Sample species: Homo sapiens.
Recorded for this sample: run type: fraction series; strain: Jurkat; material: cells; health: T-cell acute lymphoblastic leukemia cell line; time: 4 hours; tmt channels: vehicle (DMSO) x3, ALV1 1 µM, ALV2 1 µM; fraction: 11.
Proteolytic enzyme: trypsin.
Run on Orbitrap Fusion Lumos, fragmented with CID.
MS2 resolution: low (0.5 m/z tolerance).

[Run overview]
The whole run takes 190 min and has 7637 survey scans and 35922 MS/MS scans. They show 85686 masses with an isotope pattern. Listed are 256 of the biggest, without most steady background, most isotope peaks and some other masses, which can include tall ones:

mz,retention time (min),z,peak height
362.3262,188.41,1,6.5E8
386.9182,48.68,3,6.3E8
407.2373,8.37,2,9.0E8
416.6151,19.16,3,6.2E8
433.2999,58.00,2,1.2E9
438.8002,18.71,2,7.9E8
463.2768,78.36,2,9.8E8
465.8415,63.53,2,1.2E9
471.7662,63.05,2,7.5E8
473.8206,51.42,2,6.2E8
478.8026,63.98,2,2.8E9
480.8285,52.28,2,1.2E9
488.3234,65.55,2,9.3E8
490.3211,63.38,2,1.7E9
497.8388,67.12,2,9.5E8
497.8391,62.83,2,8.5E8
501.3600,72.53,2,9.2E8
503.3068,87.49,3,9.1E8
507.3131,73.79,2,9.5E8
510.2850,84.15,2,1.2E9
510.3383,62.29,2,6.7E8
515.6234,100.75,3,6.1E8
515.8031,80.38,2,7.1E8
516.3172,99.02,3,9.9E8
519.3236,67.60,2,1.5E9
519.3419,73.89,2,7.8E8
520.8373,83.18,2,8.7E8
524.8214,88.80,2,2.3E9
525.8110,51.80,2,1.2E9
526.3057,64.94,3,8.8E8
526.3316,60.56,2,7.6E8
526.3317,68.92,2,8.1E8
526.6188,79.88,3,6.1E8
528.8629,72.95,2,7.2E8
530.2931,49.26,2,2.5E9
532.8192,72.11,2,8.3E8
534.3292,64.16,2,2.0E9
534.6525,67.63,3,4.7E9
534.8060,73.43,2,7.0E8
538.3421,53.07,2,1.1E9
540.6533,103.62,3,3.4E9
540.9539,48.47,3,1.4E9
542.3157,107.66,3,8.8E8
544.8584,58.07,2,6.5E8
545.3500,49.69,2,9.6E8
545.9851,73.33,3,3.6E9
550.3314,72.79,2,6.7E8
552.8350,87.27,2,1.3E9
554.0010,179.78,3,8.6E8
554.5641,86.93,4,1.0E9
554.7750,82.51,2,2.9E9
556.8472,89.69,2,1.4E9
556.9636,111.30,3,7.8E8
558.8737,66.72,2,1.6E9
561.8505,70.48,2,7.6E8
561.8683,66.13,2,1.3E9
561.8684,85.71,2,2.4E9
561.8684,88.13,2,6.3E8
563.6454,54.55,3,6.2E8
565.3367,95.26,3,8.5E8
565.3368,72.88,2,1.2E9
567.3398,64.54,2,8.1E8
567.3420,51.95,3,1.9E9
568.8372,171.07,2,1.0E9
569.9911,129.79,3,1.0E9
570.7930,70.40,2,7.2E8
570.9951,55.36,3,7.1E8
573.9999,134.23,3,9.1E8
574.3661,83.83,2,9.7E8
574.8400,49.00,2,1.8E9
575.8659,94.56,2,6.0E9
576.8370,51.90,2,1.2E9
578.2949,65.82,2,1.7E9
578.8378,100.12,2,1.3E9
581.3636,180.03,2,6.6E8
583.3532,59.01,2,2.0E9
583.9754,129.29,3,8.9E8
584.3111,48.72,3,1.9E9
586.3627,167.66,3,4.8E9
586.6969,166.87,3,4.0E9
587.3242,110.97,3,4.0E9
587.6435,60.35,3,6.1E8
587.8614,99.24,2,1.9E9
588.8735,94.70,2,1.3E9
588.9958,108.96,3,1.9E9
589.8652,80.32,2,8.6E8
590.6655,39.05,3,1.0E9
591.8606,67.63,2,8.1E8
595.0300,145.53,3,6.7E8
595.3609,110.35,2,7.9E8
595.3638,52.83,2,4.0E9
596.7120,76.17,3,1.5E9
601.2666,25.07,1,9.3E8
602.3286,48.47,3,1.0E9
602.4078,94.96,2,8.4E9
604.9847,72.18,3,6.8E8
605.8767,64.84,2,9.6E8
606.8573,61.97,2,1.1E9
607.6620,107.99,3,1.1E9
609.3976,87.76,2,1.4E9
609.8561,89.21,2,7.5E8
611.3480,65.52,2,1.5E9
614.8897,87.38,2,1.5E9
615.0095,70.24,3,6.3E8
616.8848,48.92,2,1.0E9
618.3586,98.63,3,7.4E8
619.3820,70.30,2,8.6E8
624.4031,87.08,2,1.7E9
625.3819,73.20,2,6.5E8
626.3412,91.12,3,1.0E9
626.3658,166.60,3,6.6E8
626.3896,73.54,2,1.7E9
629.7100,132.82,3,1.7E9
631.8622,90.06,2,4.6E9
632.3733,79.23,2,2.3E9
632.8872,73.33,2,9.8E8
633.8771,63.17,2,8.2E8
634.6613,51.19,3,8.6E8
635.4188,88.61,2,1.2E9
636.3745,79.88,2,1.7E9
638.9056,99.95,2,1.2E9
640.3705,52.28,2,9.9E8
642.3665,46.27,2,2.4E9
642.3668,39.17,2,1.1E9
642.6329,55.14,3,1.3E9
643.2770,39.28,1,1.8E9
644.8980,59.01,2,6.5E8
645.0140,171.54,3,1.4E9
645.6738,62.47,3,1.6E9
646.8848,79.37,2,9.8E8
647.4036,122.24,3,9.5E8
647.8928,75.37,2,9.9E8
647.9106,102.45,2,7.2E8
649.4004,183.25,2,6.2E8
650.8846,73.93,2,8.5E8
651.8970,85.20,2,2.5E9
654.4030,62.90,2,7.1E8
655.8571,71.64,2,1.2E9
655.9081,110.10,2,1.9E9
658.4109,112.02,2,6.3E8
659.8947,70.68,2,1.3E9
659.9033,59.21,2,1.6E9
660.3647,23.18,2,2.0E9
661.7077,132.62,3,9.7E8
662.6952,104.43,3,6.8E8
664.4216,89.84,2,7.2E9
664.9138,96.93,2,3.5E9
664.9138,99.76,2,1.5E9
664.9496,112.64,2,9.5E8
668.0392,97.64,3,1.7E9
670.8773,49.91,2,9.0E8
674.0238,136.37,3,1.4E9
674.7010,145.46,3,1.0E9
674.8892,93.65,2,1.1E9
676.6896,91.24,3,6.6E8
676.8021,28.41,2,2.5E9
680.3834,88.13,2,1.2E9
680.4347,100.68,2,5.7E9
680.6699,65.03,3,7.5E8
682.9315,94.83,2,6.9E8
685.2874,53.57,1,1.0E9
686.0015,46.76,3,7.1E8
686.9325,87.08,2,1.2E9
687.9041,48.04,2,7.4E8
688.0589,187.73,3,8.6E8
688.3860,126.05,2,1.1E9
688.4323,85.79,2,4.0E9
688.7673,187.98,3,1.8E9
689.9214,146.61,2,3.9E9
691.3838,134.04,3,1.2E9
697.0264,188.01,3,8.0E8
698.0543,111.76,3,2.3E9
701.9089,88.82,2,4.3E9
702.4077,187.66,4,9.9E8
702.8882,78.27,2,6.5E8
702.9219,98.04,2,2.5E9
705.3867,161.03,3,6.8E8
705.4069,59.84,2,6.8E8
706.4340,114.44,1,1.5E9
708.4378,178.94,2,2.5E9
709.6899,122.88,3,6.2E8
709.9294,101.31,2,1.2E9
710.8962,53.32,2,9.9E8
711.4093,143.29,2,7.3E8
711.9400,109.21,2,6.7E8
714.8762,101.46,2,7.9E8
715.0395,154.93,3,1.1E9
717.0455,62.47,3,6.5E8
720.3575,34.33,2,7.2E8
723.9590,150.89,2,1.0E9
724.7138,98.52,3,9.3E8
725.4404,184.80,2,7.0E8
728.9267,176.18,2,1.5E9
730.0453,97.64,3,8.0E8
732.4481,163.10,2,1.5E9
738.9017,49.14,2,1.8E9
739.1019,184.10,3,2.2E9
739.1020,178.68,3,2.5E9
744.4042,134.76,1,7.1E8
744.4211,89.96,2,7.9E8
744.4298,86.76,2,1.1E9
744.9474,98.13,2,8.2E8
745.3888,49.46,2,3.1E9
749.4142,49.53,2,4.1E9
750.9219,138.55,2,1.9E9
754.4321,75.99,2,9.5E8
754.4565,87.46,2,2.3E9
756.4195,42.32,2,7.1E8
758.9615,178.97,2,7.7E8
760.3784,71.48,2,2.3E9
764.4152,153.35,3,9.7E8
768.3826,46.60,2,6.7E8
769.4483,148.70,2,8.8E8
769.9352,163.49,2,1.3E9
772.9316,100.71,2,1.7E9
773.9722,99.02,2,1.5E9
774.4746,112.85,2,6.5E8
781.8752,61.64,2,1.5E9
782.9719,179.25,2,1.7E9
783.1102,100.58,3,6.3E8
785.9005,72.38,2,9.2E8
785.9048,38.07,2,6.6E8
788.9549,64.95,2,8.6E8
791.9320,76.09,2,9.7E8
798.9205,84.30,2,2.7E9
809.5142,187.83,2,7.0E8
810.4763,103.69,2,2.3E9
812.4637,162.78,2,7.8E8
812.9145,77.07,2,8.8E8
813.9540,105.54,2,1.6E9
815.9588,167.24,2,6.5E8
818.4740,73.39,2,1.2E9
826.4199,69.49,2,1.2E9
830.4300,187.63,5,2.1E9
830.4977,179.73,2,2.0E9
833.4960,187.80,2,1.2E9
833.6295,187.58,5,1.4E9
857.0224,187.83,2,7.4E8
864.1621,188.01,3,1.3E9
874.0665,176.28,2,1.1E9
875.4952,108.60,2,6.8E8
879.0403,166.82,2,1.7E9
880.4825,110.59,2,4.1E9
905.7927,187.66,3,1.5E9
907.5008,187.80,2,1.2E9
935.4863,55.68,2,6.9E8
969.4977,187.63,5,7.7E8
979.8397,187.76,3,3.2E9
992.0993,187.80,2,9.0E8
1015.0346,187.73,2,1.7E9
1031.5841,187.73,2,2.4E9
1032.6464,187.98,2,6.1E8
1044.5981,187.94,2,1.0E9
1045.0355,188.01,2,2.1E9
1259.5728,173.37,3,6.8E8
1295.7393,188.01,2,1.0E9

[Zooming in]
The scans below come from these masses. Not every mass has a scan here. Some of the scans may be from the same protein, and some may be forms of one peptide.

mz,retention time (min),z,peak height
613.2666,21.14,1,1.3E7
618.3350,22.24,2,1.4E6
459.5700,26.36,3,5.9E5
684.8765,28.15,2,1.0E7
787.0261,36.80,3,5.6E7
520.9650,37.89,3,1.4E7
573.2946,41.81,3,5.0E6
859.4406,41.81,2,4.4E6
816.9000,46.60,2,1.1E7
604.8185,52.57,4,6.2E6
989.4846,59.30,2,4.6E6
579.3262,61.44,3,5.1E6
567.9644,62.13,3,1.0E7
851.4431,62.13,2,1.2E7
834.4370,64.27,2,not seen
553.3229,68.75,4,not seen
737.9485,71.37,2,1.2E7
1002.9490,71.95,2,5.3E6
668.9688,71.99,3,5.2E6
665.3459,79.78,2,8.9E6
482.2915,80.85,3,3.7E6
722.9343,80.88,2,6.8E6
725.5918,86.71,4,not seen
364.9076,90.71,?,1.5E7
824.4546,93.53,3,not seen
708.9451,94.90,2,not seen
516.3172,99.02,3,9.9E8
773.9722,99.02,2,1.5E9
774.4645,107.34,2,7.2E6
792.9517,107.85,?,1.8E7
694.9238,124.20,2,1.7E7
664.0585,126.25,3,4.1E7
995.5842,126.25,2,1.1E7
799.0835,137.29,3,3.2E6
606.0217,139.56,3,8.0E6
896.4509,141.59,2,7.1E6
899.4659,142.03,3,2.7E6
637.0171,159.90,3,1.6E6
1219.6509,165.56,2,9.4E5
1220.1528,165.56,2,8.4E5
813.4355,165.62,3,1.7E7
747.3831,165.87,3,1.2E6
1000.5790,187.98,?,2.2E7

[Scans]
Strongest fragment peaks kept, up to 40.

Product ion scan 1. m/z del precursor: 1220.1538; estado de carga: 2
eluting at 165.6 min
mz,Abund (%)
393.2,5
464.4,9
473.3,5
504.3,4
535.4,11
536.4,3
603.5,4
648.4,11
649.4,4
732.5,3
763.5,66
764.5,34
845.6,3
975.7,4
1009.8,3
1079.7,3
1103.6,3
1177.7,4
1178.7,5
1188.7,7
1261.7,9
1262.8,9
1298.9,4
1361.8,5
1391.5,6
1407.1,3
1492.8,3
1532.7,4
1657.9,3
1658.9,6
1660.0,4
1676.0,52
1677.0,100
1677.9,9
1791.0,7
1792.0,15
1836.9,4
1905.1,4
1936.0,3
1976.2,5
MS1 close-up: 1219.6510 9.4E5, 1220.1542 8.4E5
Assigned peaks: 393.2 b(1), 464.4 b(2), 504.3 y(2), 535.4 b(3), 536.4 b(3) 13C, 603.5 y(3), 648.4 b(4), 649.4 b(4) 13C, 732.5 y(4), 763.5 b(5), 764.5 b(5) 13C, 845.6 y(5), 1103.6 y(7), 1177.7 b(9), 1261.7 y(9), 1262.8 y(9) 13C, 1657.9 y(13)-H2O, 1658.9 y(13)-NH3, 1660.0 y(13)-NH3 13C, 1676.0 y(13), 1791.0 y(14)
Possible peptides:
- (tmt)-YAAIDPSMVSAEELEVQK(tmt) isolated at M+1 | almost certain
Protein: Maspardin (SPG21, Q9NZD8)

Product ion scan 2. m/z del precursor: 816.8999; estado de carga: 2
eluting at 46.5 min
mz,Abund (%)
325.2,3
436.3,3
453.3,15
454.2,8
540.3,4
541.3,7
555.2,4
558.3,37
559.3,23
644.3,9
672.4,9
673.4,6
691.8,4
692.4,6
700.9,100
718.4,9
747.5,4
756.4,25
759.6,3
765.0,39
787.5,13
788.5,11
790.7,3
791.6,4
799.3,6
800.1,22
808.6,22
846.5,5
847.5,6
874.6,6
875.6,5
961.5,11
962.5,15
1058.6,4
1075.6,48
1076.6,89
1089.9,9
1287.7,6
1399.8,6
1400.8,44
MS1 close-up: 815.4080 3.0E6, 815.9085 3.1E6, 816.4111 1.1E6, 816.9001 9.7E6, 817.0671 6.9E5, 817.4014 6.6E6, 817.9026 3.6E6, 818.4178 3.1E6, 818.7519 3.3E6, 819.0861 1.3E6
Assigned peaks: 540.3 y(5)-H2O, 541.3 y(5)-NH3, 558.3 y(5), 672.4 y(6), 787.5 b(5), 874.6 b(6), 961.5 b(7), 1058.6 b(8)-NH3, 1075.6 b(8), 1399.8 b(11)
Possible peptides:
- (tmt)-LEDAESSNPNLQS | highly likely
Protein: Histone chaperone ASF1A (ASF1A, Q9Y294)

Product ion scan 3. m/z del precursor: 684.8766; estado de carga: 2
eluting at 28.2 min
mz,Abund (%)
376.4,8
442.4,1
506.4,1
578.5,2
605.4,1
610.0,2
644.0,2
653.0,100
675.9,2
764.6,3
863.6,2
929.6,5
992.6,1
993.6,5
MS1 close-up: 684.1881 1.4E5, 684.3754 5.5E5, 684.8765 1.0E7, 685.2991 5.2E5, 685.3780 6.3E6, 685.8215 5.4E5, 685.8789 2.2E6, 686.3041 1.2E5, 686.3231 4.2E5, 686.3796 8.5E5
Assigned peaks: 376.4 y(1), 506.4 b(2), 578.5 y(3), 605.4 b(3), 764.6 y(5), 863.6 y(6), 993.6 b(7)
Possible peptides:
- (tmt)-M(ox)EVSVSDK(tmt) | highly likely
Protein: N-acylneuraminate cytidylyltransferase (CMAS, Q8NFW8)

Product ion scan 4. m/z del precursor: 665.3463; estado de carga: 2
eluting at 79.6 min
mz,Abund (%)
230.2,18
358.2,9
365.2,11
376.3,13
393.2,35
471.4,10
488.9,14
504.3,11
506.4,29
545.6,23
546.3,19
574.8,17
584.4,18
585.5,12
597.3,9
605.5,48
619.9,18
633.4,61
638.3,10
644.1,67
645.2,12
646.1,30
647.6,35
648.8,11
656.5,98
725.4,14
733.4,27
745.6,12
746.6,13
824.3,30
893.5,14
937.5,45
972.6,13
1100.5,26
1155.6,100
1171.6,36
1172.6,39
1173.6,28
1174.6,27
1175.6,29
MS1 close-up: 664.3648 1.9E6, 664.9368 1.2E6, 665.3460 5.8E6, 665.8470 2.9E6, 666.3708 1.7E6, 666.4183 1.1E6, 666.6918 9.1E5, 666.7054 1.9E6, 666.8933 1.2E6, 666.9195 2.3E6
Assigned peaks: 365.2 a(1), 393.2 b(1), 506.4 b(2), 597.3 y(4), 605.5 b(3), 656.5 p-H2O++, 725.4 y(5), 733.4 b(4), 824.3 y(6), 893.5 b(5), 937.5 y(7), 1155.6 b(7)
Possible peptides:
- (tmt)-YLVQC(cam)FDR | almost certain
Protein: Guanine nucleotide-binding protein subunit alpha-12 (GNA12, Q03113)

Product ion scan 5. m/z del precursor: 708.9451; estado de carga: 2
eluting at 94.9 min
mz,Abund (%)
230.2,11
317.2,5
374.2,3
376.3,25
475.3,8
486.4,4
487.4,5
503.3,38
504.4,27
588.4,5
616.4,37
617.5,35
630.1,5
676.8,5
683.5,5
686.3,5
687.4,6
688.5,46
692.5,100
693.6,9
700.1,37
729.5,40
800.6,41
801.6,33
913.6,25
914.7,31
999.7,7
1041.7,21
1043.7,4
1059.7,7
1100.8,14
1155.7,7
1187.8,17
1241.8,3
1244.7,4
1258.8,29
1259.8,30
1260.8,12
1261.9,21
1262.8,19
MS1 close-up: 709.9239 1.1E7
Assigned peaks: 317.2 b(1), 374.2 b(2), 376.3 y(1), 475.3 a(3), 486.4 y(2)-H2O, 487.4 y(2)-NH3, 503.3 b(3), 504.4 y(2), 588.4 a(4), 616.4 b(4), 617.5 y(3), 688.5 y(4), 700.1 p-H2O++, 729.5 b(5), 800.6 b(6), 801.6 y(5), 913.6 b(7), 914.7 y(6), 1041.7 b(8), 1043.7 y(7), 1100.8 y(8)
Possible peptides:
- (tmt)-SGELLALQK(tmt) | almost certain
Protein: Centriolin (CNTRL, Q7Z7A1)

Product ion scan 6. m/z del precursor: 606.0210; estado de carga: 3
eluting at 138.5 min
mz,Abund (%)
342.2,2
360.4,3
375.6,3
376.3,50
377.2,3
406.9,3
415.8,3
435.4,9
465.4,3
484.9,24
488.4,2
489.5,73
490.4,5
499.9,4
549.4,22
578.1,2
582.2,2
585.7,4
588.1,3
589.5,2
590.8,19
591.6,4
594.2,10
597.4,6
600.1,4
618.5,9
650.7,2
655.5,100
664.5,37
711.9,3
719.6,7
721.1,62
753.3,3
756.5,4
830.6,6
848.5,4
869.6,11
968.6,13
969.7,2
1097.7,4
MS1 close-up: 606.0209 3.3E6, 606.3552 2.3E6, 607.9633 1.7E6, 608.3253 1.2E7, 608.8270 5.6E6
Assigned peaks: 360.4 y(4)++, 376.3 y(1), 377.2 y(1) 13C, 435.4 b(6)++, 465.4 y(6)-H2O++, 484.9 b(7)++, 489.5 y(2), 490.4 y(2) 13C, 549.4 b(8)++, 590.8 b(9)-H2O++, 618.5 y(3), 655.5 b(10)-H2O++, 664.5 b(10)++, 711.9 b(11)-H2O++, 719.6 y(4), 721.1 b(11)++, 756.5 b(5), 830.6 y(5)-H2O, 848.5 y(5), 869.6 b(6), 968.6 b(7), 969.7 b(7) 13C, 1097.7 b(8)
Possible peptides:
- (tmt)-SPNLDLVETEIK(tmt) | almost certain
Protein: Rab3 GTPase-activating protein non-catalytic subunit (RAB3GAP2, Q9H2M9)

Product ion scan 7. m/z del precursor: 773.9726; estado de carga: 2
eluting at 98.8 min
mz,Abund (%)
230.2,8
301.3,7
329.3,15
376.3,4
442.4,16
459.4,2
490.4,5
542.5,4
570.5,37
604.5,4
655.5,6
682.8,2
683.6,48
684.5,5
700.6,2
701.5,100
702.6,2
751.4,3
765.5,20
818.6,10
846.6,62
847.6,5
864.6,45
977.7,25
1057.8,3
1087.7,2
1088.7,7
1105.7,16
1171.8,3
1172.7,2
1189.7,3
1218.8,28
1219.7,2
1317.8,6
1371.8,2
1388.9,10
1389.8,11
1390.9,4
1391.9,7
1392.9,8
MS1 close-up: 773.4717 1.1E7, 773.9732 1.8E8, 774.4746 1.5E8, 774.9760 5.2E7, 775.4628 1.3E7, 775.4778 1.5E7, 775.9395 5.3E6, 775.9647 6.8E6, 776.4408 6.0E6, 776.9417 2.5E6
Assigned peaks: 301.3 a(1), 329.3 b(1), 376.3 y(1), 442.4 b(2), 490.4 y(2), 542.5 a(3), 570.5 b(3), 604.5 y(3), 655.5 a(4), 683.6 b(4), 701.5 y(4), 702.6 y(4) 13C, 818.6 a(5), 846.6 b(5), 864.6 y(5), 977.7 y(6), 1057.8 b(7), 1087.7 y(7)-H2O, 1088.7 y(7)-NH3, 1105.7 y(7), 1171.8 b(8), 1172.7 b(8) 13C, 1218.8 y(8), 1219.7 y(8) 13C
Possible peptides:
- (tmt)-VLQLYPNNK(tmt) | almost certain
Protein: Peptidyl-prolyl cis-trans isomerase FKBP4 (FKBP4, Q02790)

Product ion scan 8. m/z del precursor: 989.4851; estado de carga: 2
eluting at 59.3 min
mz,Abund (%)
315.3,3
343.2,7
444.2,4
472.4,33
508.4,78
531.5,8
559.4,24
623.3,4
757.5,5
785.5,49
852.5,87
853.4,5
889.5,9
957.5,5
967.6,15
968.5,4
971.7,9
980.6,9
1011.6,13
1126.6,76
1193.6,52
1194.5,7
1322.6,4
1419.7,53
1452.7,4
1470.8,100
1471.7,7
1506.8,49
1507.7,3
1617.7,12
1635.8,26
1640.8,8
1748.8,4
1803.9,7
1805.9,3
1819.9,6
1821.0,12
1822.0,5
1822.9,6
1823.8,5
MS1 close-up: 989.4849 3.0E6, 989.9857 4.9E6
Assigned peaks: 315.3 a(1), 343.2 b(1), 444.2 a(2), 472.4 b(2), 508.4 y(4), 531.5 a(3), 559.4 b(3), 623.3 y(5), 757.5 a(5), 785.5 b(5), 852.5 y(7), 853.4 y(7) 13C, 967.6 y(8), 968.5 y(8) 13C, 980.6 p-H2O++, 1011.6 b(7), 1126.6 b(8), 1193.6 y(10), 1194.5 y(10) 13C, 1322.6 y(11), 1419.7 y(12), 1452.7 b(11)-H2O, 1470.8 b(11), 1471.7 b(11) 13C, 1506.8 y(13), 1507.7 y(13) 13C, 1617.7 y(14)-H2O, 1635.8 y(14), 1640.8 b(13), 1803.9 b(14)
Possible peptides:
- (tmt)-IESPEPEDTQDGLYR | almost certain
Protein: Membrane-associated phosphatidylinositol transfer protein 2 (PITPNM2, Q9BZ72)

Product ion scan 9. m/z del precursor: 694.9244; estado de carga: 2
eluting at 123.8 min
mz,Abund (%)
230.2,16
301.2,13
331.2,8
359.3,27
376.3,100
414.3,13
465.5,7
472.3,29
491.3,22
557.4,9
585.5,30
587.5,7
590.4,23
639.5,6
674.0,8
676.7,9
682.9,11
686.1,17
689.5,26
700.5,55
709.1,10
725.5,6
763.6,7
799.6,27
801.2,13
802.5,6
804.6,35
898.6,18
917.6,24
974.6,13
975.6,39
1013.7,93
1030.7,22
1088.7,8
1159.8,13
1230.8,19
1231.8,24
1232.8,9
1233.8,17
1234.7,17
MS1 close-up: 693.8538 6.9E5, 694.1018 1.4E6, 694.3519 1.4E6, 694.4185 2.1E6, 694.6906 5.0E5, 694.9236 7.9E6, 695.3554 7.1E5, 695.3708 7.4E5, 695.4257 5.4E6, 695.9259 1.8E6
Assigned peaks: 331.2 a(1), 359.3 b(1), 376.3 y(1), 472.3 b(2), 491.3 y(2), 557.4 a(3), 585.5 b(3), 590.4 y(3), 686.1 p-H2O++, 689.5 y(4), 700.5 b(4), 799.6 b(5), 804.6 y(5), 898.6 b(6), 917.6 y(6), 1013.7 b(7), 1030.7 y(7)
Possible peptides:
- (tmt)-ELLDVVDK(tmt) | almost certain
Protein: Probable ATP-dependent RNA helicase DDX60 (DDX60, Q8IY21) (or a close relative)

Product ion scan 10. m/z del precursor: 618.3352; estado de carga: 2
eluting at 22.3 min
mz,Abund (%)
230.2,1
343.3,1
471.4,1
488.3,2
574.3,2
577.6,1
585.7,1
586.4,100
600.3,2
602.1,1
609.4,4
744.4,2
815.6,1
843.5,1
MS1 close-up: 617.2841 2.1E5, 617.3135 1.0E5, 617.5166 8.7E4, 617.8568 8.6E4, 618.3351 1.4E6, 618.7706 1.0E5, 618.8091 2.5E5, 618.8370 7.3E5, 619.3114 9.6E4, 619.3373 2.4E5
Assigned peaks: 609.4 p-H2O++, 744.4 b(6), 843.5 b(7)
Possible peptides:
- (tmt)-GSAEAVVM(ox)AR | highly likely
Protein: NEDD4-binding protein 1 (N4BP1, O75113)

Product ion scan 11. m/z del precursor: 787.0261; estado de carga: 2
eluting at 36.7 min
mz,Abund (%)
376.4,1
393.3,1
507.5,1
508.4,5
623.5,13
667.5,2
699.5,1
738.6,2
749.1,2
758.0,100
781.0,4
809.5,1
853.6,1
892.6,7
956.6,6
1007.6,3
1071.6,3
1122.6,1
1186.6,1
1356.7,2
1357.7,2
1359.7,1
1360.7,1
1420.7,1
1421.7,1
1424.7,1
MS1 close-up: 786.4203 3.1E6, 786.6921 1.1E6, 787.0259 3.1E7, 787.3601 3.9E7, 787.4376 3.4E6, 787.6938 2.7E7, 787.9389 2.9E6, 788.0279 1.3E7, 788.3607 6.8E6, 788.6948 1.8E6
Assigned peaks: -
Possible peptides: none found

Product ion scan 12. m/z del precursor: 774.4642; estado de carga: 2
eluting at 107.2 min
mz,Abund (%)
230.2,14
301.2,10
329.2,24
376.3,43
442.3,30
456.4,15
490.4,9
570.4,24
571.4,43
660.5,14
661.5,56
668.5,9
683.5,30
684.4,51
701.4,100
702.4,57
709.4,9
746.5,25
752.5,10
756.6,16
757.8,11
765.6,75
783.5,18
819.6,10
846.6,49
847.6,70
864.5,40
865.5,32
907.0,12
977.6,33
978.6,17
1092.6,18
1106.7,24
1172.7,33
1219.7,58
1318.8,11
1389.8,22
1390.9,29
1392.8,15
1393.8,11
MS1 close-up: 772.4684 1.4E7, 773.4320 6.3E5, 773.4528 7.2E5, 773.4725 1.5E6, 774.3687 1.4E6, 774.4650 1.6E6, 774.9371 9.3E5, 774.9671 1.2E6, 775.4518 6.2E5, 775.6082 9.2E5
Against scan 7, this peptide measures about 0.98 Da heavier. Shared peaks include that scan's b(1), b(2), y(1), y(2), y(4), y(5) and y(6).
Assigned peaks: 301.2 a(1), 329.2 b(1), 376.3 y(1), 442.3 b(2), 490.4 y(2), 571.4 b(3), 684.4 b(4), 701.4 y(4), 702.4 y(4) 13C, 765.6 p-H2O++, 847.6 b(5), 864.5 y(5), 977.6 y(6), 978.6 y(6) 13C, 1106.7 y(7), 1172.7 b(8), 1219.7 y(8)
Possible peptides:
- (tmt)-VLQ(deam)LYPNNK(tmt) | highly likely
Protein: Peptidyl-prolyl cis-trans isomerase FKBP4 (FKBP4, Q02790)

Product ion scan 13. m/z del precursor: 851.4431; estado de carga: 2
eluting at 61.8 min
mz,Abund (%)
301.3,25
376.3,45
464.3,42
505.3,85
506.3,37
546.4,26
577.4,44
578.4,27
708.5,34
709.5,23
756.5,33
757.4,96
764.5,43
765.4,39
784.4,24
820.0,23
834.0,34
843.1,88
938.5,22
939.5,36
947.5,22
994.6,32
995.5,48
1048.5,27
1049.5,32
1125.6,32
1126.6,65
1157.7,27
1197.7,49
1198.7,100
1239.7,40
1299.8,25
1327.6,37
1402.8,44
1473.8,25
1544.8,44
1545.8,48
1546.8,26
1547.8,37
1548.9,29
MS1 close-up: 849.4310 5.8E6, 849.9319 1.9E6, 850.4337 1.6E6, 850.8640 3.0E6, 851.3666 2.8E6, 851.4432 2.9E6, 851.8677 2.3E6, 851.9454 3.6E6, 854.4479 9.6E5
Assigned peaks: 301.3 b(1), 376.3 y(1), 464.3 b(2), 505.3 y(2), 506.3 y(2) 13C, 577.4 b(3), 708.5 b(4), 764.5 y(5), 938.5 b(6), 994.6 y(7), 995.5 b(7), 1125.6 y(8), 1197.7 b(9)
Possible peptides:
- (tmt)-AYLMTEGSDEK(tmt) | almost certain
Protein: Mitofusin-1 (MFN1, Q8IWA4)

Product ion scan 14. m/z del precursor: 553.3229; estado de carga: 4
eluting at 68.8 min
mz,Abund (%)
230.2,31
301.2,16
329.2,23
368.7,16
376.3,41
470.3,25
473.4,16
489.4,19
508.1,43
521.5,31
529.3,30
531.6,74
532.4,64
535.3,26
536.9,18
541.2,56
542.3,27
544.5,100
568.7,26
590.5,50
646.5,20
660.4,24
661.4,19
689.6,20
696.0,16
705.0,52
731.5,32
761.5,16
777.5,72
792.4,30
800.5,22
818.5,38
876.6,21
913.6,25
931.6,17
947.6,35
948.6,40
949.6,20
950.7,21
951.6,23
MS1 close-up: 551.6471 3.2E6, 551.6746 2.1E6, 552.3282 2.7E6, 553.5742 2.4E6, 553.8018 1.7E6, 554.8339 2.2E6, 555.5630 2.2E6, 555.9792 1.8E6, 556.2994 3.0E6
Assigned peaks: 376.3 y(1), 489.4 y(2), 508.1 b(12)+++, 541.2 b(13)+++, 590.5 y(3), 646.5 y(10)++, 689.6 y(4), 696.0 y(11)++ or b(11)-H2O++, 705.0 b(11)++, 761.5 b(12)++, 792.4 a(5)
Possible peptides:
- (tmt)-EQYAVVGHSAHIVTLK(tmt) | almost certain
Protein: Attractin (ATRN, O75882)

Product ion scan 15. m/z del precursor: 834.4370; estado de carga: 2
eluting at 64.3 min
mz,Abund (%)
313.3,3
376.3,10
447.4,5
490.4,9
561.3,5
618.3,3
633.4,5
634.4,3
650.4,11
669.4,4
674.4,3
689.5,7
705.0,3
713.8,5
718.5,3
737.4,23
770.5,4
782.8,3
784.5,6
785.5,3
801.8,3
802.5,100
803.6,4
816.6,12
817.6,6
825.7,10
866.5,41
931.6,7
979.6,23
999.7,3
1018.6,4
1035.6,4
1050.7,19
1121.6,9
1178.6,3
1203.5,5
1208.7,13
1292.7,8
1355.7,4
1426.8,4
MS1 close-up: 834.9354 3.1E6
Assigned peaks: 313.3 b(3), 376.3 y(1), 490.4 y(2), 561.3 y(8)++, 618.3 b(6), 633.4 y(3)-NH3, 650.4 y(3), 669.4 y(10)-H2O++, 689.5 b(7), 705.0 y(11)-H2O++, 737.4 y(4), 784.5 b(8)-H2O, 802.5 b(8), 803.6 b(8) 13C, 825.7 p-H2O++, 866.5 y(5), 931.6 b(9), 979.6 y(6), 1018.6 b(10), 1050.7 y(7), 1121.6 y(8), 1178.6 b(11), 1208.7 y(9), 1292.7 b(12), 1355.7 y(10), 1426.8 y(11)
Possible peptides:
- LQAFSAAIESC(cam)NK(tmt) | almost certain
Protein: Peptidyl-prolyl cis-trans isomerase FKBP4 (FKBP4, Q02790)

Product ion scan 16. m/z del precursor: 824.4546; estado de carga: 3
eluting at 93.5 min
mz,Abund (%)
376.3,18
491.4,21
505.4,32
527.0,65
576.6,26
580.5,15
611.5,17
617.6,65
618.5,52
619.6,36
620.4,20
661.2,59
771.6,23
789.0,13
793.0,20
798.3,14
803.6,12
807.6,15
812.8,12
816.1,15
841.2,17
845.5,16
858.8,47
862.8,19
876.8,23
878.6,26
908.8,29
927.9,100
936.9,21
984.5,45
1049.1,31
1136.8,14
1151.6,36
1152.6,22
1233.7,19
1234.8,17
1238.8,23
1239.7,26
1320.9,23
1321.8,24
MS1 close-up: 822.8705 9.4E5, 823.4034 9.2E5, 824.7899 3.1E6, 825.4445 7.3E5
Assigned peaks: 376.3 y(1), 491.4 b(7)++, 505.4 y(2), 527.0 b(8)++, 576.6 b(9)++, 617.6 y(8)++, 661.2 y(9)++, 845.5 y(5), 927.9 b(15)++, 984.5 b(16)++, 1136.8 y(7), 1151.6 b(9), 1152.6 b(9) 13C, 1233.7 y(8), 1234.8 y(8) 13C, 1238.8 b(10), 1320.9 y(9), 1321.8 y(9) 13C
Possible peptides:
- (tmt)-HVVMGNNAVSPYQQVIEK(tmt) | almost certain
Protein: Eukaryotic translation initiation factor 3 subunit E (EIF3E, P60228)

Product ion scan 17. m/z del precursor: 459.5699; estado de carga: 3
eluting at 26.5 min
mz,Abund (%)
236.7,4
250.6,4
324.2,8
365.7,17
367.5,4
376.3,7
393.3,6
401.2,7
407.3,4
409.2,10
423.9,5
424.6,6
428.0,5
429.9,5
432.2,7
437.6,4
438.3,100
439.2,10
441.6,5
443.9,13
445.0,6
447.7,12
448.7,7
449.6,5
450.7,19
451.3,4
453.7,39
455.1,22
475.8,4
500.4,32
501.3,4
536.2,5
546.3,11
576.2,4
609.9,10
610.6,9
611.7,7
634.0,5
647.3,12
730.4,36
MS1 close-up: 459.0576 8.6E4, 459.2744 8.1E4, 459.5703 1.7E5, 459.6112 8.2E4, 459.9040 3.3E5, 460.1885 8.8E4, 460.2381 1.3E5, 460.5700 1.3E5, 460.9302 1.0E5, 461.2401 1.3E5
Assigned peaks: 365.7 y(6)++, 401.2 b(2), 409.2 y(3), 453.7 p-H2O+++, 500.4 b(3), 501.3 b(3) 13C, 546.3 y(4), 647.3 b(4), 730.4 y(6)
Possible peptides:
- (tmt)-NGVM(ox)PSHFSR | almost certain
Protein: Small ribosomal subunit protein eS19 (RPS19, P39019)

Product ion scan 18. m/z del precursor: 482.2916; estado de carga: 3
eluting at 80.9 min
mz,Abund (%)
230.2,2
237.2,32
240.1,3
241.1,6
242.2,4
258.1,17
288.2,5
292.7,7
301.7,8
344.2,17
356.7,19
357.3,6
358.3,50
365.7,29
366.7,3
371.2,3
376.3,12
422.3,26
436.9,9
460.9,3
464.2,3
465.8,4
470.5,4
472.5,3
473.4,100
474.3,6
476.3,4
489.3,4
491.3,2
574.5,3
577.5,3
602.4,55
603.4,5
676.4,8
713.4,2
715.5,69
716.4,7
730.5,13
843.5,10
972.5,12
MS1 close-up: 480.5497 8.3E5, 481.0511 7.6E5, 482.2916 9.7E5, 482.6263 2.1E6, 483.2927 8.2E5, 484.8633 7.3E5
Assigned peaks: 237.2 y(2)++, 356.7 y(4)-H2O++, 358.3 b(4)++ or y(1)-H2O, 365.7 y(4)++, 376.3 y(1), 422.3 y(5)++ or b(5)++, 473.4 y(2), 474.3 y(2) 13C, 489.3 b(2), 574.5 a(3), 602.4 y(3) or b(3), 713.4 y(4)-NH3, 715.5 b(4), 716.4 b(4) 13C, 730.5 y(4), 843.5 y(5) or b(5), 972.5 b(6)
Possible peptides:
- (tmt)-VC(cam)LIQEPK(tmt) | almost certain
Protein: SURP and G-patch domain-containing protein 2 (SUGP2, Q8IX01)

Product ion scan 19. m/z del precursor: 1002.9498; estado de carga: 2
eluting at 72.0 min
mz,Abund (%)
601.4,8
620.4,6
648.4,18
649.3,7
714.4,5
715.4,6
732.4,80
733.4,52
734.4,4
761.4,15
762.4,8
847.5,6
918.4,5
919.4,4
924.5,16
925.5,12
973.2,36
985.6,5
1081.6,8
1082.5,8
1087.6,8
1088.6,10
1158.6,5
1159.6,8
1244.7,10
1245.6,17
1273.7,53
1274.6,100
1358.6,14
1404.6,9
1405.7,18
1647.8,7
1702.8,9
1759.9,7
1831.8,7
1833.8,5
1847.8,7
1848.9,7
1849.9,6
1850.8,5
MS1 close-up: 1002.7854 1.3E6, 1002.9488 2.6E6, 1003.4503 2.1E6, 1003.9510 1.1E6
Assigned peaks: 601.4 y(5), 620.4 a(3), 648.4 b(3), 649.3 b(3) 13C, 714.4 y(6)-H2O, 715.4 y(6)-NH3, 732.4 y(6), 761.4 b(4), 762.4 b(4) 13C, 847.5 y(7), 918.4 y(8), 924.5 b(5), 1081.6 y(9), 1087.6 b(6), 1158.6 b(7), 1244.7 y(10), 1245.6 a(8), 1273.7 b(8), 1404.6 b(9)
Possible peptides:
- (tmt)-EC(cam)EIYYADMPAEER | almost certain
Protein: DNA endonuclease RBBP8 (RBBP8, Q99708)

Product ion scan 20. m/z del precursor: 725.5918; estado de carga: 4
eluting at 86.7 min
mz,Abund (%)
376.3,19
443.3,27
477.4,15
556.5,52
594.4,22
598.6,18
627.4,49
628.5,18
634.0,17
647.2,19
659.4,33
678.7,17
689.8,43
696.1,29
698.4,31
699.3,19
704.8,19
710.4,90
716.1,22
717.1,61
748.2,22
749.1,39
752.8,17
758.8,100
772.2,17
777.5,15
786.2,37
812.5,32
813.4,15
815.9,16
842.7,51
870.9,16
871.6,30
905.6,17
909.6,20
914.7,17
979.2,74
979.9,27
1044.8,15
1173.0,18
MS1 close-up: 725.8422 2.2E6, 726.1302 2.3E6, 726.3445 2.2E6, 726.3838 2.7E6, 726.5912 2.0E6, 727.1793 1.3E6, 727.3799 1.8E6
Assigned peaks: 443.3 y(3), 556.5 y(4), 598.6 b(10)++, 627.4 y(5), 628.5 y(5) 13C, 634.0 y(18)+++, 659.4 b(5), 678.7 b(11)++, 698.4 y(6), 699.3 y(6) 13C, 710.4 y(20)+++, 786.2 b(14)++ or y(22)+++, 812.5 y(7), 813.4 y(7) 13C, 842.7 b(15)++, 870.9 b(16)++, 905.6 b(17)-H2O++, 914.7 b(17)++, 979.2 b(18)++, 1044.8 b(19)++
Possible peptides:
- (tmt)-GGSLDINDGHC(cam)GTGLGSEMNAALMHR | almost certain
Protein: GRB2-related adapter protein 2 (GRAP2, O75791)

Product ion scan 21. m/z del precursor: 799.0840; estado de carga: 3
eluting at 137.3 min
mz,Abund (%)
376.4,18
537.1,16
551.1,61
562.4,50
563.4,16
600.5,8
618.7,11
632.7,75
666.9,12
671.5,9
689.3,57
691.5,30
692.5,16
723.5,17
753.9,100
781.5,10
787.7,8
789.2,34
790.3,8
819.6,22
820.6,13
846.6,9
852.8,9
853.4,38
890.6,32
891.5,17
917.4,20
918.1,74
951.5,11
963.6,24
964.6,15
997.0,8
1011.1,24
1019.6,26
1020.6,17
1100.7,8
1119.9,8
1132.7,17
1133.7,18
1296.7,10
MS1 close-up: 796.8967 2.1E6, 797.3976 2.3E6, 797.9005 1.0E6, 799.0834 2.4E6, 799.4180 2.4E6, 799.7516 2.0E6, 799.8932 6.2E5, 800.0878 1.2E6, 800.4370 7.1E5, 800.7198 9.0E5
Assigned peaks: 376.4 y(1), 551.1 b(7)++, 562.4 y(2), 563.4 y(2) 13C, 600.5 b(3), 632.7 b(8)++, 671.5 b(4), 689.3 b(9)++, 691.5 y(3), 692.5 y(3) 13C, 753.9 b(10)++, 789.2 b(11)++, 819.6 y(4), 820.6 y(4) 13C, 852.8 b(12)++, 890.6 y(5), 891.5 y(5) 13C, 917.4 b(13)++, 963.6 b(6), 964.6 b(6) 13C, 1019.6 y(6), 1020.6 y(6) 13C, 1100.7 b(7), 1132.7 y(7)
Possible peptides:
- (tmt)-LQEAEYHYLEAQEWK(tmt) | almost certain
Protein: Intraflagellar transport protein 172 homolog (IFT172, Q9UG01)

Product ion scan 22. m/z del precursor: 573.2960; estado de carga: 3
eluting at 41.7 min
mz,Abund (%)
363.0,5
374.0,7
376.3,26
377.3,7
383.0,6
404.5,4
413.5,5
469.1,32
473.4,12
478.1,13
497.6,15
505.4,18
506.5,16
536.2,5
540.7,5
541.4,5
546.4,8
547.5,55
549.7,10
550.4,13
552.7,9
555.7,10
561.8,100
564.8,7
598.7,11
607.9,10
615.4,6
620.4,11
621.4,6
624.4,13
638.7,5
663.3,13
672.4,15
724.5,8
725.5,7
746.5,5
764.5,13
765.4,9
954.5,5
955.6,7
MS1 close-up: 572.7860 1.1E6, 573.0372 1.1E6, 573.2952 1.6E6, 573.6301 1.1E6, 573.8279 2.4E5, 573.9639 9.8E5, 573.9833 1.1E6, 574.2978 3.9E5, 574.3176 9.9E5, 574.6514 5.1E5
Against scan 13, the neutral mass is about 15.99 Da heavier. Recurring here: that scan's y(1), y(2) and y(5). Moved by the same mass: that scan's b(4) to 724.5, b(6) to 954.5.
Assigned peaks: 376.3 y(1), 377.3 y(1) 13C, 383.0 y(5)++, 469.1 b(6)-H2O++, 478.1 b(6)++, 505.4 y(2), 549.7 b(8)++, 620.4 y(3), 724.5 b(4), 746.5 y(5)-H2O, 764.5 y(5), 954.5 b(6)
Possible peptides:
- (tmt)-AYLM(ox)TEGSDEK(tmt) | almost certain
Protein: Mitofusin-1 (MFN1, Q8IWA4)

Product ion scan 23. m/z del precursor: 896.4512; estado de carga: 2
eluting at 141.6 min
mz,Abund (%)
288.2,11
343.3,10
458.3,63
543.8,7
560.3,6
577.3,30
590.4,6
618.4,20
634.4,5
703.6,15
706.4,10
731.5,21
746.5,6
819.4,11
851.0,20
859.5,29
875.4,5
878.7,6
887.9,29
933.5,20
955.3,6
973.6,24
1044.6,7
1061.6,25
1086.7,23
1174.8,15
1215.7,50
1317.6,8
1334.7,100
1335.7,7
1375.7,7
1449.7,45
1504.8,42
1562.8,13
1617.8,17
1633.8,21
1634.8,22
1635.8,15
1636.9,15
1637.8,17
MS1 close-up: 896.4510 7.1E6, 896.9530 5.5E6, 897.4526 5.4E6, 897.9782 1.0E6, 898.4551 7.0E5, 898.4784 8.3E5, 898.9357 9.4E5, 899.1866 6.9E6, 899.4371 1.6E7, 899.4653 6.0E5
Assigned peaks: 288.2 y(2), 343.3 b(1), 458.3 b(2), 560.3 y(4)-NH3, 577.3 y(4), 590.4 a(3), 618.4 b(3), 703.6 a(4), 706.4 y(5), 731.5 b(4), 819.4 y(6), 859.5 b(5), 887.9 p-H2O++, 933.5 y(7), 973.6 b(6), 1044.6 y(8)-NH3, 1061.6 y(8), 1086.7 b(7), 1174.8 y(9), 1215.7 b(8), 1317.6 y(10)-NH3, 1334.7 y(10), 1335.7 y(10) 13C, 1375.7 b(9), 1449.7 y(11), 1504.8 b(10), 1617.8 b(11)
Possible peptides:
- (tmt)-LDC(cam)IQNLEC(cam)EIR | almost certain
Protein: Transcription regulator protein BACH2 (BACH2, Q9BYV9)

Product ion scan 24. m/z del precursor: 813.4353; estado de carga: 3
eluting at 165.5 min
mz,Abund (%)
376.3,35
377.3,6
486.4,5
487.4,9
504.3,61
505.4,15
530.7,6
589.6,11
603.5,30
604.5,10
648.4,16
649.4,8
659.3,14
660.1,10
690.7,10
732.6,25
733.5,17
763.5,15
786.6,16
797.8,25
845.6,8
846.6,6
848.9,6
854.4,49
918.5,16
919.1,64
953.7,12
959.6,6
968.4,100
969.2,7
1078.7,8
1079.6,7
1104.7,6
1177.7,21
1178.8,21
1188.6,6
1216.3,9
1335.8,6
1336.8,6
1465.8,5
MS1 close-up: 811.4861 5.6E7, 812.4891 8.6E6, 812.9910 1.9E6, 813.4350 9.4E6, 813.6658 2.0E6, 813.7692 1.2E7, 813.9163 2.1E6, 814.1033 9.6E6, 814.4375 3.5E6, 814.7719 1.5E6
Assigned peaks: 376.3 y(1), 377.3 y(1) 13C, 486.4 y(2)-H2O, 487.4 y(2)-NH3, 504.3 y(2), 505.4 y(2) 13C, 589.6 b(9)++, 603.5 y(3), 604.5 y(3) 13C, 648.4 b(4), 649.4 b(4) 13C, 659.3 b(11)-H2O++, 732.6 y(4), 763.5 b(5), 797.8 b(13)++, 845.6 y(5), 846.6 y(5) 13C, 854.4 b(14)++, 918.5 b(15)++, 968.4 b(16)++, 1078.7 b(8), 1079.6 b(8) 13C, 1177.7 b(9), 1335.8 b(11), 1336.8 b(11) 13C
Possible peptides:
- (tmt)-YAAIDPSMVSAEELEVQK(tmt) | almost certain
Protein: Maspardin (SPG21, Q9NZD8)

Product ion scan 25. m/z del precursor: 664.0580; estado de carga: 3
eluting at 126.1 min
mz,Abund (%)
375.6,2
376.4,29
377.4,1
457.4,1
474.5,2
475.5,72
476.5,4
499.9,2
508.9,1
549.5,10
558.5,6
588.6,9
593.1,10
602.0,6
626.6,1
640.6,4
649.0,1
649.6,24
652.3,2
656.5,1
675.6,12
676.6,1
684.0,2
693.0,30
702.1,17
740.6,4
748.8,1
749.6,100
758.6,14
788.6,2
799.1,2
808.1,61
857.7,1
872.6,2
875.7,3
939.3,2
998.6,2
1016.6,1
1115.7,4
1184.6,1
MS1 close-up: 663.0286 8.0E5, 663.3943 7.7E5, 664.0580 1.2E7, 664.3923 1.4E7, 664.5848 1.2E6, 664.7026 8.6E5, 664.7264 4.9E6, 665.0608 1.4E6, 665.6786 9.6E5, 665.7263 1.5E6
Assigned peaks: 376.4 y(1), 377.4 y(1) 13C, 475.5 y(2), 476.5 y(2) 13C, 549.5 b(9)-H2O++, 558.5 b(9)++, 588.6 y(3), 593.1 b(10)-H2O++, 602.0 b(10)++, 649.6 b(11)-H2O++, 675.6 y(4), 676.6 y(4) 13C, 693.0 b(12)-H2O++, 702.1 b(12)++, 749.6 b(13)-H2O++, 758.6 b(13)++, 808.1 b(14)++, 875.7 y(6), 1115.7 b(9)
Possible peptides:
- (tmt)-QLGQSEGSVSLSLVK(tmt) | almost certain
Protein: RNA exonuclease 4 (REXO4, Q9GZR2)

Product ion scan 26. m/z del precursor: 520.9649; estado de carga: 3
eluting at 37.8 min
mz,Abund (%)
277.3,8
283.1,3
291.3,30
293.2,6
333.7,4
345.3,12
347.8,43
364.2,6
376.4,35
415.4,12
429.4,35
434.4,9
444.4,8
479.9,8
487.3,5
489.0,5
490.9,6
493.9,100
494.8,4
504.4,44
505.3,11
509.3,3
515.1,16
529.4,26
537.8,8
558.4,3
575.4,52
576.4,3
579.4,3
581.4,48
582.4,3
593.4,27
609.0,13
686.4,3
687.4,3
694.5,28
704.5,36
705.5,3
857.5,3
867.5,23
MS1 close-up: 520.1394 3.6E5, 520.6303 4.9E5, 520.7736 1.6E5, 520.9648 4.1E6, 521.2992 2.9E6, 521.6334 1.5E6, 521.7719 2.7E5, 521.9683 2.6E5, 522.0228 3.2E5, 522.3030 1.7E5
Assigned peaks: 291.3 b(3)++, 345.3 b(1), 347.8 b(4)++, 376.4 y(1), 429.4 b(5)++, 434.4 y(5)++, 444.4 b(2), 487.3 y(2)-NH3, 490.9 y(6)++, 493.9 b(6)++, 504.4 y(2), 505.3 y(2) 13C, 515.1 p-H2O+++, 529.4 b(7)++, 558.4 y(3)-NH3, 575.4 y(3), 576.4 y(3) 13C, 581.4 b(3), 582.4 b(3) 13C, 593.4 b(8)++, 609.0 y(8)++, 686.4 y(4)-H2O, 687.4 y(4)-NH3, 694.5 b(4), 704.5 y(4), 705.5 y(4) 13C, 857.5 b(5), 867.5 y(5)
Possible peptides:
- (tmt)-DVHIYEAQK(tmt) | almost certain
Protein: Protein N-lysine methyltransferase METTL21A (METTL21A, Q8WXB1)

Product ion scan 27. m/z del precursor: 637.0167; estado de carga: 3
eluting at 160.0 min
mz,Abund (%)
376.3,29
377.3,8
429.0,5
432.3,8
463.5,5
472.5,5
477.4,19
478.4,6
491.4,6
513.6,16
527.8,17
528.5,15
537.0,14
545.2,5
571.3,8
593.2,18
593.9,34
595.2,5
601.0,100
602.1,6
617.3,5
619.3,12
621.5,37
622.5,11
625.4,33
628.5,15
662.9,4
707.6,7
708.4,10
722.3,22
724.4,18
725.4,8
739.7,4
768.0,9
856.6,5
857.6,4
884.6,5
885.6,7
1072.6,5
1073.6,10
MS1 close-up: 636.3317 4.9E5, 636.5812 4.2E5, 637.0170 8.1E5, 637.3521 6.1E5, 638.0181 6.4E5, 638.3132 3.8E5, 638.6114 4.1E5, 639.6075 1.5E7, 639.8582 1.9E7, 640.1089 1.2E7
Assigned peaks: 376.3 y(1), 377.3 y(1) 13C, 429.0 b(6)++, 463.5 b(7)-H2O++, 472.5 b(7)++, 477.4 y(2), 478.4 y(2) 13C, 527.8 y(7)++ or b(8)-H2O++, 537.0 b(8)++, 593.2 b(9)++, 619.3 y(3)-H2O, 724.4 y(4), 725.4 y(4) 13C, 856.6 b(6), 1072.6 b(8)
Possible peptides:
- (tmt)-LLAEAESELSC(cam)TK(tmt) | almost certain
Protein: Centriolin (CNTRL, Q7Z7A1)

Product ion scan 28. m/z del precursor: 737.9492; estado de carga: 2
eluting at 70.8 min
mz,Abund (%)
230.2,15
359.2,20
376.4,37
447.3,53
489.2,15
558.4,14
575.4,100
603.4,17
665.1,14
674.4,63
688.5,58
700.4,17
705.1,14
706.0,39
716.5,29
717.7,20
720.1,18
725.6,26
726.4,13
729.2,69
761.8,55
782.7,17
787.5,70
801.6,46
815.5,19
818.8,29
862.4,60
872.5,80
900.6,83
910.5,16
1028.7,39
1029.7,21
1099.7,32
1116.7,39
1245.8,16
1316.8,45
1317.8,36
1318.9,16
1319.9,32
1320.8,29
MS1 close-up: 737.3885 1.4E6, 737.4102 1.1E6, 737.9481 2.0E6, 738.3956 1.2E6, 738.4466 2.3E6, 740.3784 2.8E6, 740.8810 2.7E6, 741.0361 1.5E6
Assigned peaks: 359.2 b(1), 376.4 y(1), 447.3 y(2), 558.4 y(3)-NH3 or b(3)-NH3, 575.4 y(3), 674.4 b(4), 688.5 y(4), 729.2 p-H2O++, 787.5 b(5), 801.6 y(5), 900.6 y(6), 1028.7 b(7), 1029.7 y(7), 1099.7 b(8), 1116.7 y(8)
Possible peptides:
- (tmt)-ESEVLLQAK(tmt) | almost certain
Protein: Centriolin (CNTRL, Q7Z7A1)

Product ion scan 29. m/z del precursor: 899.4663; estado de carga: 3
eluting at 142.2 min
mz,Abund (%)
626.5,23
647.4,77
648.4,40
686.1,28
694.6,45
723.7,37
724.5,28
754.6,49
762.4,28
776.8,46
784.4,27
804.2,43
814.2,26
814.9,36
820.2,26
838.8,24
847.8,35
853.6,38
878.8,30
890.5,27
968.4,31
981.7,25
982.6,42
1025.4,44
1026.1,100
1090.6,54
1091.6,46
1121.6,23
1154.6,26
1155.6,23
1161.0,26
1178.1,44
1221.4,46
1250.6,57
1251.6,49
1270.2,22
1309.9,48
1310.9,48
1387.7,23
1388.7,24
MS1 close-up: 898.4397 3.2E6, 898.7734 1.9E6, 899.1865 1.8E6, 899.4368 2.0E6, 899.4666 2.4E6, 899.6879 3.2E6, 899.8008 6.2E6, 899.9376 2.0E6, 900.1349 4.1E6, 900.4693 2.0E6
Assigned peaks: 626.5 b(4), 647.4 y(6), 648.4 y(6) 13C, 694.6 y(12)++, 754.6 b(5), 762.4 y(7), 804.2 b(12)++, 838.8 b(13)-H2O++, 847.8 b(13)++, 853.6 b(6), 890.5 y(8), 968.4 b(15)++, 981.7 b(7), 1090.6 y(10), 1091.6 y(10) 13C, 1161.0 b(19)++, 1250.6 y(11), 1251.6 y(11) 13C, 1309.9 b(10), 1310.9 b(10) 13C, 1387.7 y(12), 1388.7 y(12) 13C
Possible peptides:
- (tmt)-ILGLQVQQAEHC(cam)SIQDAQAAMR | almost certain
Protein: RNA exonuclease 4 (REXO4, Q9GZR2)

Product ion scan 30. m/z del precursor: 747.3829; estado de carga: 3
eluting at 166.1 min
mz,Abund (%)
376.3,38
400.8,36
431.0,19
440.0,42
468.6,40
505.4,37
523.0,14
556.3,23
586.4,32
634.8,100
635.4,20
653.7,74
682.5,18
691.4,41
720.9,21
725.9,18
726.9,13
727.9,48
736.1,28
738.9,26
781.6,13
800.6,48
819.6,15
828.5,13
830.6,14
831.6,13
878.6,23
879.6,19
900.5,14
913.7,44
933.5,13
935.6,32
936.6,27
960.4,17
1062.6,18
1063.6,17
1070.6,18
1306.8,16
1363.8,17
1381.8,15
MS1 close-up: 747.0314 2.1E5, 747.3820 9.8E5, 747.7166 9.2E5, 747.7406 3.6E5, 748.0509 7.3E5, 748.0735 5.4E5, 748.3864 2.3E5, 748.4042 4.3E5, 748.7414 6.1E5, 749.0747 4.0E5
Assigned peaks: 376.3 y(1), 440.0 y(5)++, 468.6 y(6)++, 505.4 y(2), 523.0 b(7)-H2O++, 586.4 b(3), 653.7 b(9)++, 781.6 y(4), 830.6 b(5), 878.6 y(5), 913.7 b(6)-H2O, 935.6 y(6), 1062.6 b(7)
Possible peptides:
- (tmt)-ENLPFTMNEGPFEEK(tmt) | almost certain
Protein: Centriolin (CNTRL, Q7Z7A1)

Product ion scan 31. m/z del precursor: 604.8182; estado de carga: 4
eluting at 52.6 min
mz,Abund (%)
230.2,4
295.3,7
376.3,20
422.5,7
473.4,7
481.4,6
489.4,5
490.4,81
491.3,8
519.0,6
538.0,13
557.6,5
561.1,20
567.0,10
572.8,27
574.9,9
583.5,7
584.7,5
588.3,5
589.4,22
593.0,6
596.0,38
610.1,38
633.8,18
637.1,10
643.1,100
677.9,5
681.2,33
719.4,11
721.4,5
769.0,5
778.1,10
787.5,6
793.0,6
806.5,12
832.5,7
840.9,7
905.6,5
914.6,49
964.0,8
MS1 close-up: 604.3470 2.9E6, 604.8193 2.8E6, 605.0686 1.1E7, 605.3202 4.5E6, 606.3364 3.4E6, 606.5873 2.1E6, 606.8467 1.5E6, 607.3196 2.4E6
Assigned peaks: 295.3 y(3)++, 376.3 y(1), 473.4 y(2)-NH3, 490.4 y(2), 491.3 y(2) 13C, 538.0 b(13)+++, 567.0 y(13)+++ or b(14)+++, 589.4 y(3), 610.1 b(15)+++, 643.1 b(16)+++, 677.9 b(10)++, 681.2 b(17)+++, 719.4 b(5) or y(11)++, 721.4 b(11)++, 769.0 b(12)-H2O++, 778.1 b(12)++, 787.5 y(5)-H2O, 793.0 y(12)++, 806.5 b(13)++, 832.5 b(6), 905.6 b(15)-H2O++, 914.6 b(15)++, 964.0 b(16)++
Possible peptides:
- (tmt)-SEDSALFTHHSLGSEVNK(tmt) | almost certain
Protein: DNA endonuclease RBBP8 (RBBP8, Q99708)

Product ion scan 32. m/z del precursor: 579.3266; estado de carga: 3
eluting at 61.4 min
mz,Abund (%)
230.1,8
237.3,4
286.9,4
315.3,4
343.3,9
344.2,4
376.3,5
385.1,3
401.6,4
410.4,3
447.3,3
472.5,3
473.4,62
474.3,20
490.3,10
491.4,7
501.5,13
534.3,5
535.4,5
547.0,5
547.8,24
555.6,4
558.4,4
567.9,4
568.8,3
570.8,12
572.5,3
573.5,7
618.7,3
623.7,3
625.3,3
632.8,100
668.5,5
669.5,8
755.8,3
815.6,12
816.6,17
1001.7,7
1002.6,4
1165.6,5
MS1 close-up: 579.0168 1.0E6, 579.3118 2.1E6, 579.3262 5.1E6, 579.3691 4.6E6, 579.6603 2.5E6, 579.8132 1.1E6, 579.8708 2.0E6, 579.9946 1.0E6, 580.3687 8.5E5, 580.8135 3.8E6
Assigned peaks: 237.3 y(2)++, 286.9 y(3)++, 376.3 y(1), 473.4 y(2), 474.3 y(2) 13C, 501.5 b(8)++, 572.5 y(3), 573.5 p-H2O+++, 632.8 b(10)++, 669.5 b(5)-H2O, 815.6 b(6), 1001.7 b(8), 1002.6 b(8) 13C
Possible peptides:
- (tmt)-AELGSQEGYVPK(tmt) | almost certain
Protein: GRB2-related adapter protein 2 (GRAP2, O75791)

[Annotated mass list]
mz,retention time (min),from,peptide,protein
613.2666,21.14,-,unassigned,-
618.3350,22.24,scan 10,(tmt)-GSAEAVVM(ox)AR,N4BP1
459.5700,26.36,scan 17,(tmt)-NGVM(ox)PSHFSR,RPS19
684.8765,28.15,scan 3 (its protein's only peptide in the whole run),(tmt)-M(ox)EVSVSDK(tmt),CMAS (rests on one peptide)
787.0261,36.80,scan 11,unassigned,-
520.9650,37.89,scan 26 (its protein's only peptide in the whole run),(tmt)-DVHIYEAQK(tmt),METTL21A (rests on one peptide)
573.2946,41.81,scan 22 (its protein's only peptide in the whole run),(tmt)-AYLM(ox)TEGSDEK(tmt),MFN1 (rests on one peptide)
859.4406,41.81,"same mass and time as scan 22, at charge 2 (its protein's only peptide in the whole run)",(tmt)-AYLM(ox)TEGSDEK(tmt),MFN1 (rests on one peptide)
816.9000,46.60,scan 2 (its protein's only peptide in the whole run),(tmt)-LEDAESSNPNLQS,ASF1A (rests on one peptide)
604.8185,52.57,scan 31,(tmt)-SEDSALFTHHSLGSEVNK(tmt),RBBP8
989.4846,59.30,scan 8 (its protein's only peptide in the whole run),(tmt)-IESPEPEDTQDGLYR,PITPNM2 (rests on one peptide)
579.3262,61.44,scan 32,(tmt)-AELGSQEGYVPK(tmt),GRAP2
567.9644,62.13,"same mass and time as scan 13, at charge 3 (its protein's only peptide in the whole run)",(tmt)-AYLMTEGSDEK(tmt),MFN1 (rests on one peptide)
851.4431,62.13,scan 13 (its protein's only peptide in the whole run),(tmt)-AYLMTEGSDEK(tmt),MFN1 (rests on one peptide)
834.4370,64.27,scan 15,LQAFSAAIESC(cam)NK(tmt),FKBP4
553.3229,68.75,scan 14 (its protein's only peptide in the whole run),(tmt)-EQYAVVGHSAHIVTLK(tmt),ATRN (rests on one peptide)
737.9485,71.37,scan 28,(tmt)-ESEVLLQAK(tmt),CNTRL
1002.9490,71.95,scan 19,(tmt)-EC(cam)EIYYADMPAEER,RBBP8
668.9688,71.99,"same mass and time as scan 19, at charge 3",(tmt)-EC(cam)EIYYADMPAEER,RBBP8
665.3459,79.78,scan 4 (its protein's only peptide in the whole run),(tmt)-YLVQC(cam)FDR,GNA12 (rests on one peptide)
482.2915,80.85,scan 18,(tmt)-VC(cam)LIQEPK(tmt),SUGP2
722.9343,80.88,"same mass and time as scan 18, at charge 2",(tmt)-VC(cam)LIQEPK(tmt),SUGP2
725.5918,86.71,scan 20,(tmt)-GGSLDINDGHC(cam)GTGLGSEMNAALMHR,GRAP2
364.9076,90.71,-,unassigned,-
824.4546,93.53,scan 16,(tmt)-HVVMGNNAVSPYQQVIEK(tmt),EIF3E
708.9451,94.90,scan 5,(tmt)-SGELLALQK(tmt),CNTRL
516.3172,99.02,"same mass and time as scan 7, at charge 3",(tmt)-VLQLYPNNK(tmt),FKBP4
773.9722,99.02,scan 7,(tmt)-VLQLYPNNK(tmt),FKBP4
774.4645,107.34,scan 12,(tmt)-VLQ(deam)LYPNNK(tmt),FKBP4
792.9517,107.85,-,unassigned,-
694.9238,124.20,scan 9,(tmt)-ELLDVVDK(tmt),DDX60 (or a close relative)
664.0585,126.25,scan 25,(tmt)-QLGQSEGSVSLSLVK(tmt),REXO4
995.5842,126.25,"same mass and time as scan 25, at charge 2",(tmt)-QLGQSEGSVSLSLVK(tmt),REXO4
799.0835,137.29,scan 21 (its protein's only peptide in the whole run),(tmt)-LQEAEYHYLEAQEWK(tmt),IFT172 (rests on one peptide)
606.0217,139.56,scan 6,(tmt)-SPNLDLVETEIK(tmt),RAB3GAP2
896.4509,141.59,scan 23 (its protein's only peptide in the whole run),(tmt)-LDC(cam)IQNLEC(cam)EIR,BACH2 (rests on one peptide)
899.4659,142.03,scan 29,(tmt)-ILGLQVQQAEHC(cam)SIQDAQAAMR,REXO4
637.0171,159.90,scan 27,(tmt)-LLAEAESELSC(cam)TK(tmt),CNTRL
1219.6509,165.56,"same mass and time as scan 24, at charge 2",(tmt)-YAAIDPSMVSAEELEVQK(tmt),SPG21
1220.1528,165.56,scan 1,(tmt)-YAAIDPSMVSAEELEVQK(tmt) isolated at M+1,SPG21
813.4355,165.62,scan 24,(tmt)-YAAIDPSMVSAEELEVQK(tmt),SPG21
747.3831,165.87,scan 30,(tmt)-ENLPFTMNEGPFEEK(tmt),CNTRL
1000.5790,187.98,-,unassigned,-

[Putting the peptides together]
- Scans 5, 27, 28 and 30: 4 peptides of Centriolin (CNTRL, Q7Z7A1). These scans cover residues 1441-1453, 1570-1578, 2038-2046 and 2205-2219 of its 2325 residues.
- Scans 7, 12 and 15: 2 peptides of Peptidyl-prolyl cis-trans isomerase FKBP4 (FKBP4, Q02790). These scans cover residues 332-344 and 379-387 of its 459 residues.
- Scans 19 and 31: 2 peptides of DNA endonuclease RBBP8 (RBBP8, Q99708). These scans cover residues 379-396 and 815-828 of its 897 residues.
- Scans 20 and 32: 2 peptides of GRB2-related adapter protein 2 (GRAP2, O75791). These scans cover residues 37-48 and 234-259 of its 330 residues.
- Scans 25 and 29: 2 peptides of RNA exonuclease 4 (REXO4, Q9GZR2). These scans cover residues 219-233 and 371-392 of its 422 residues.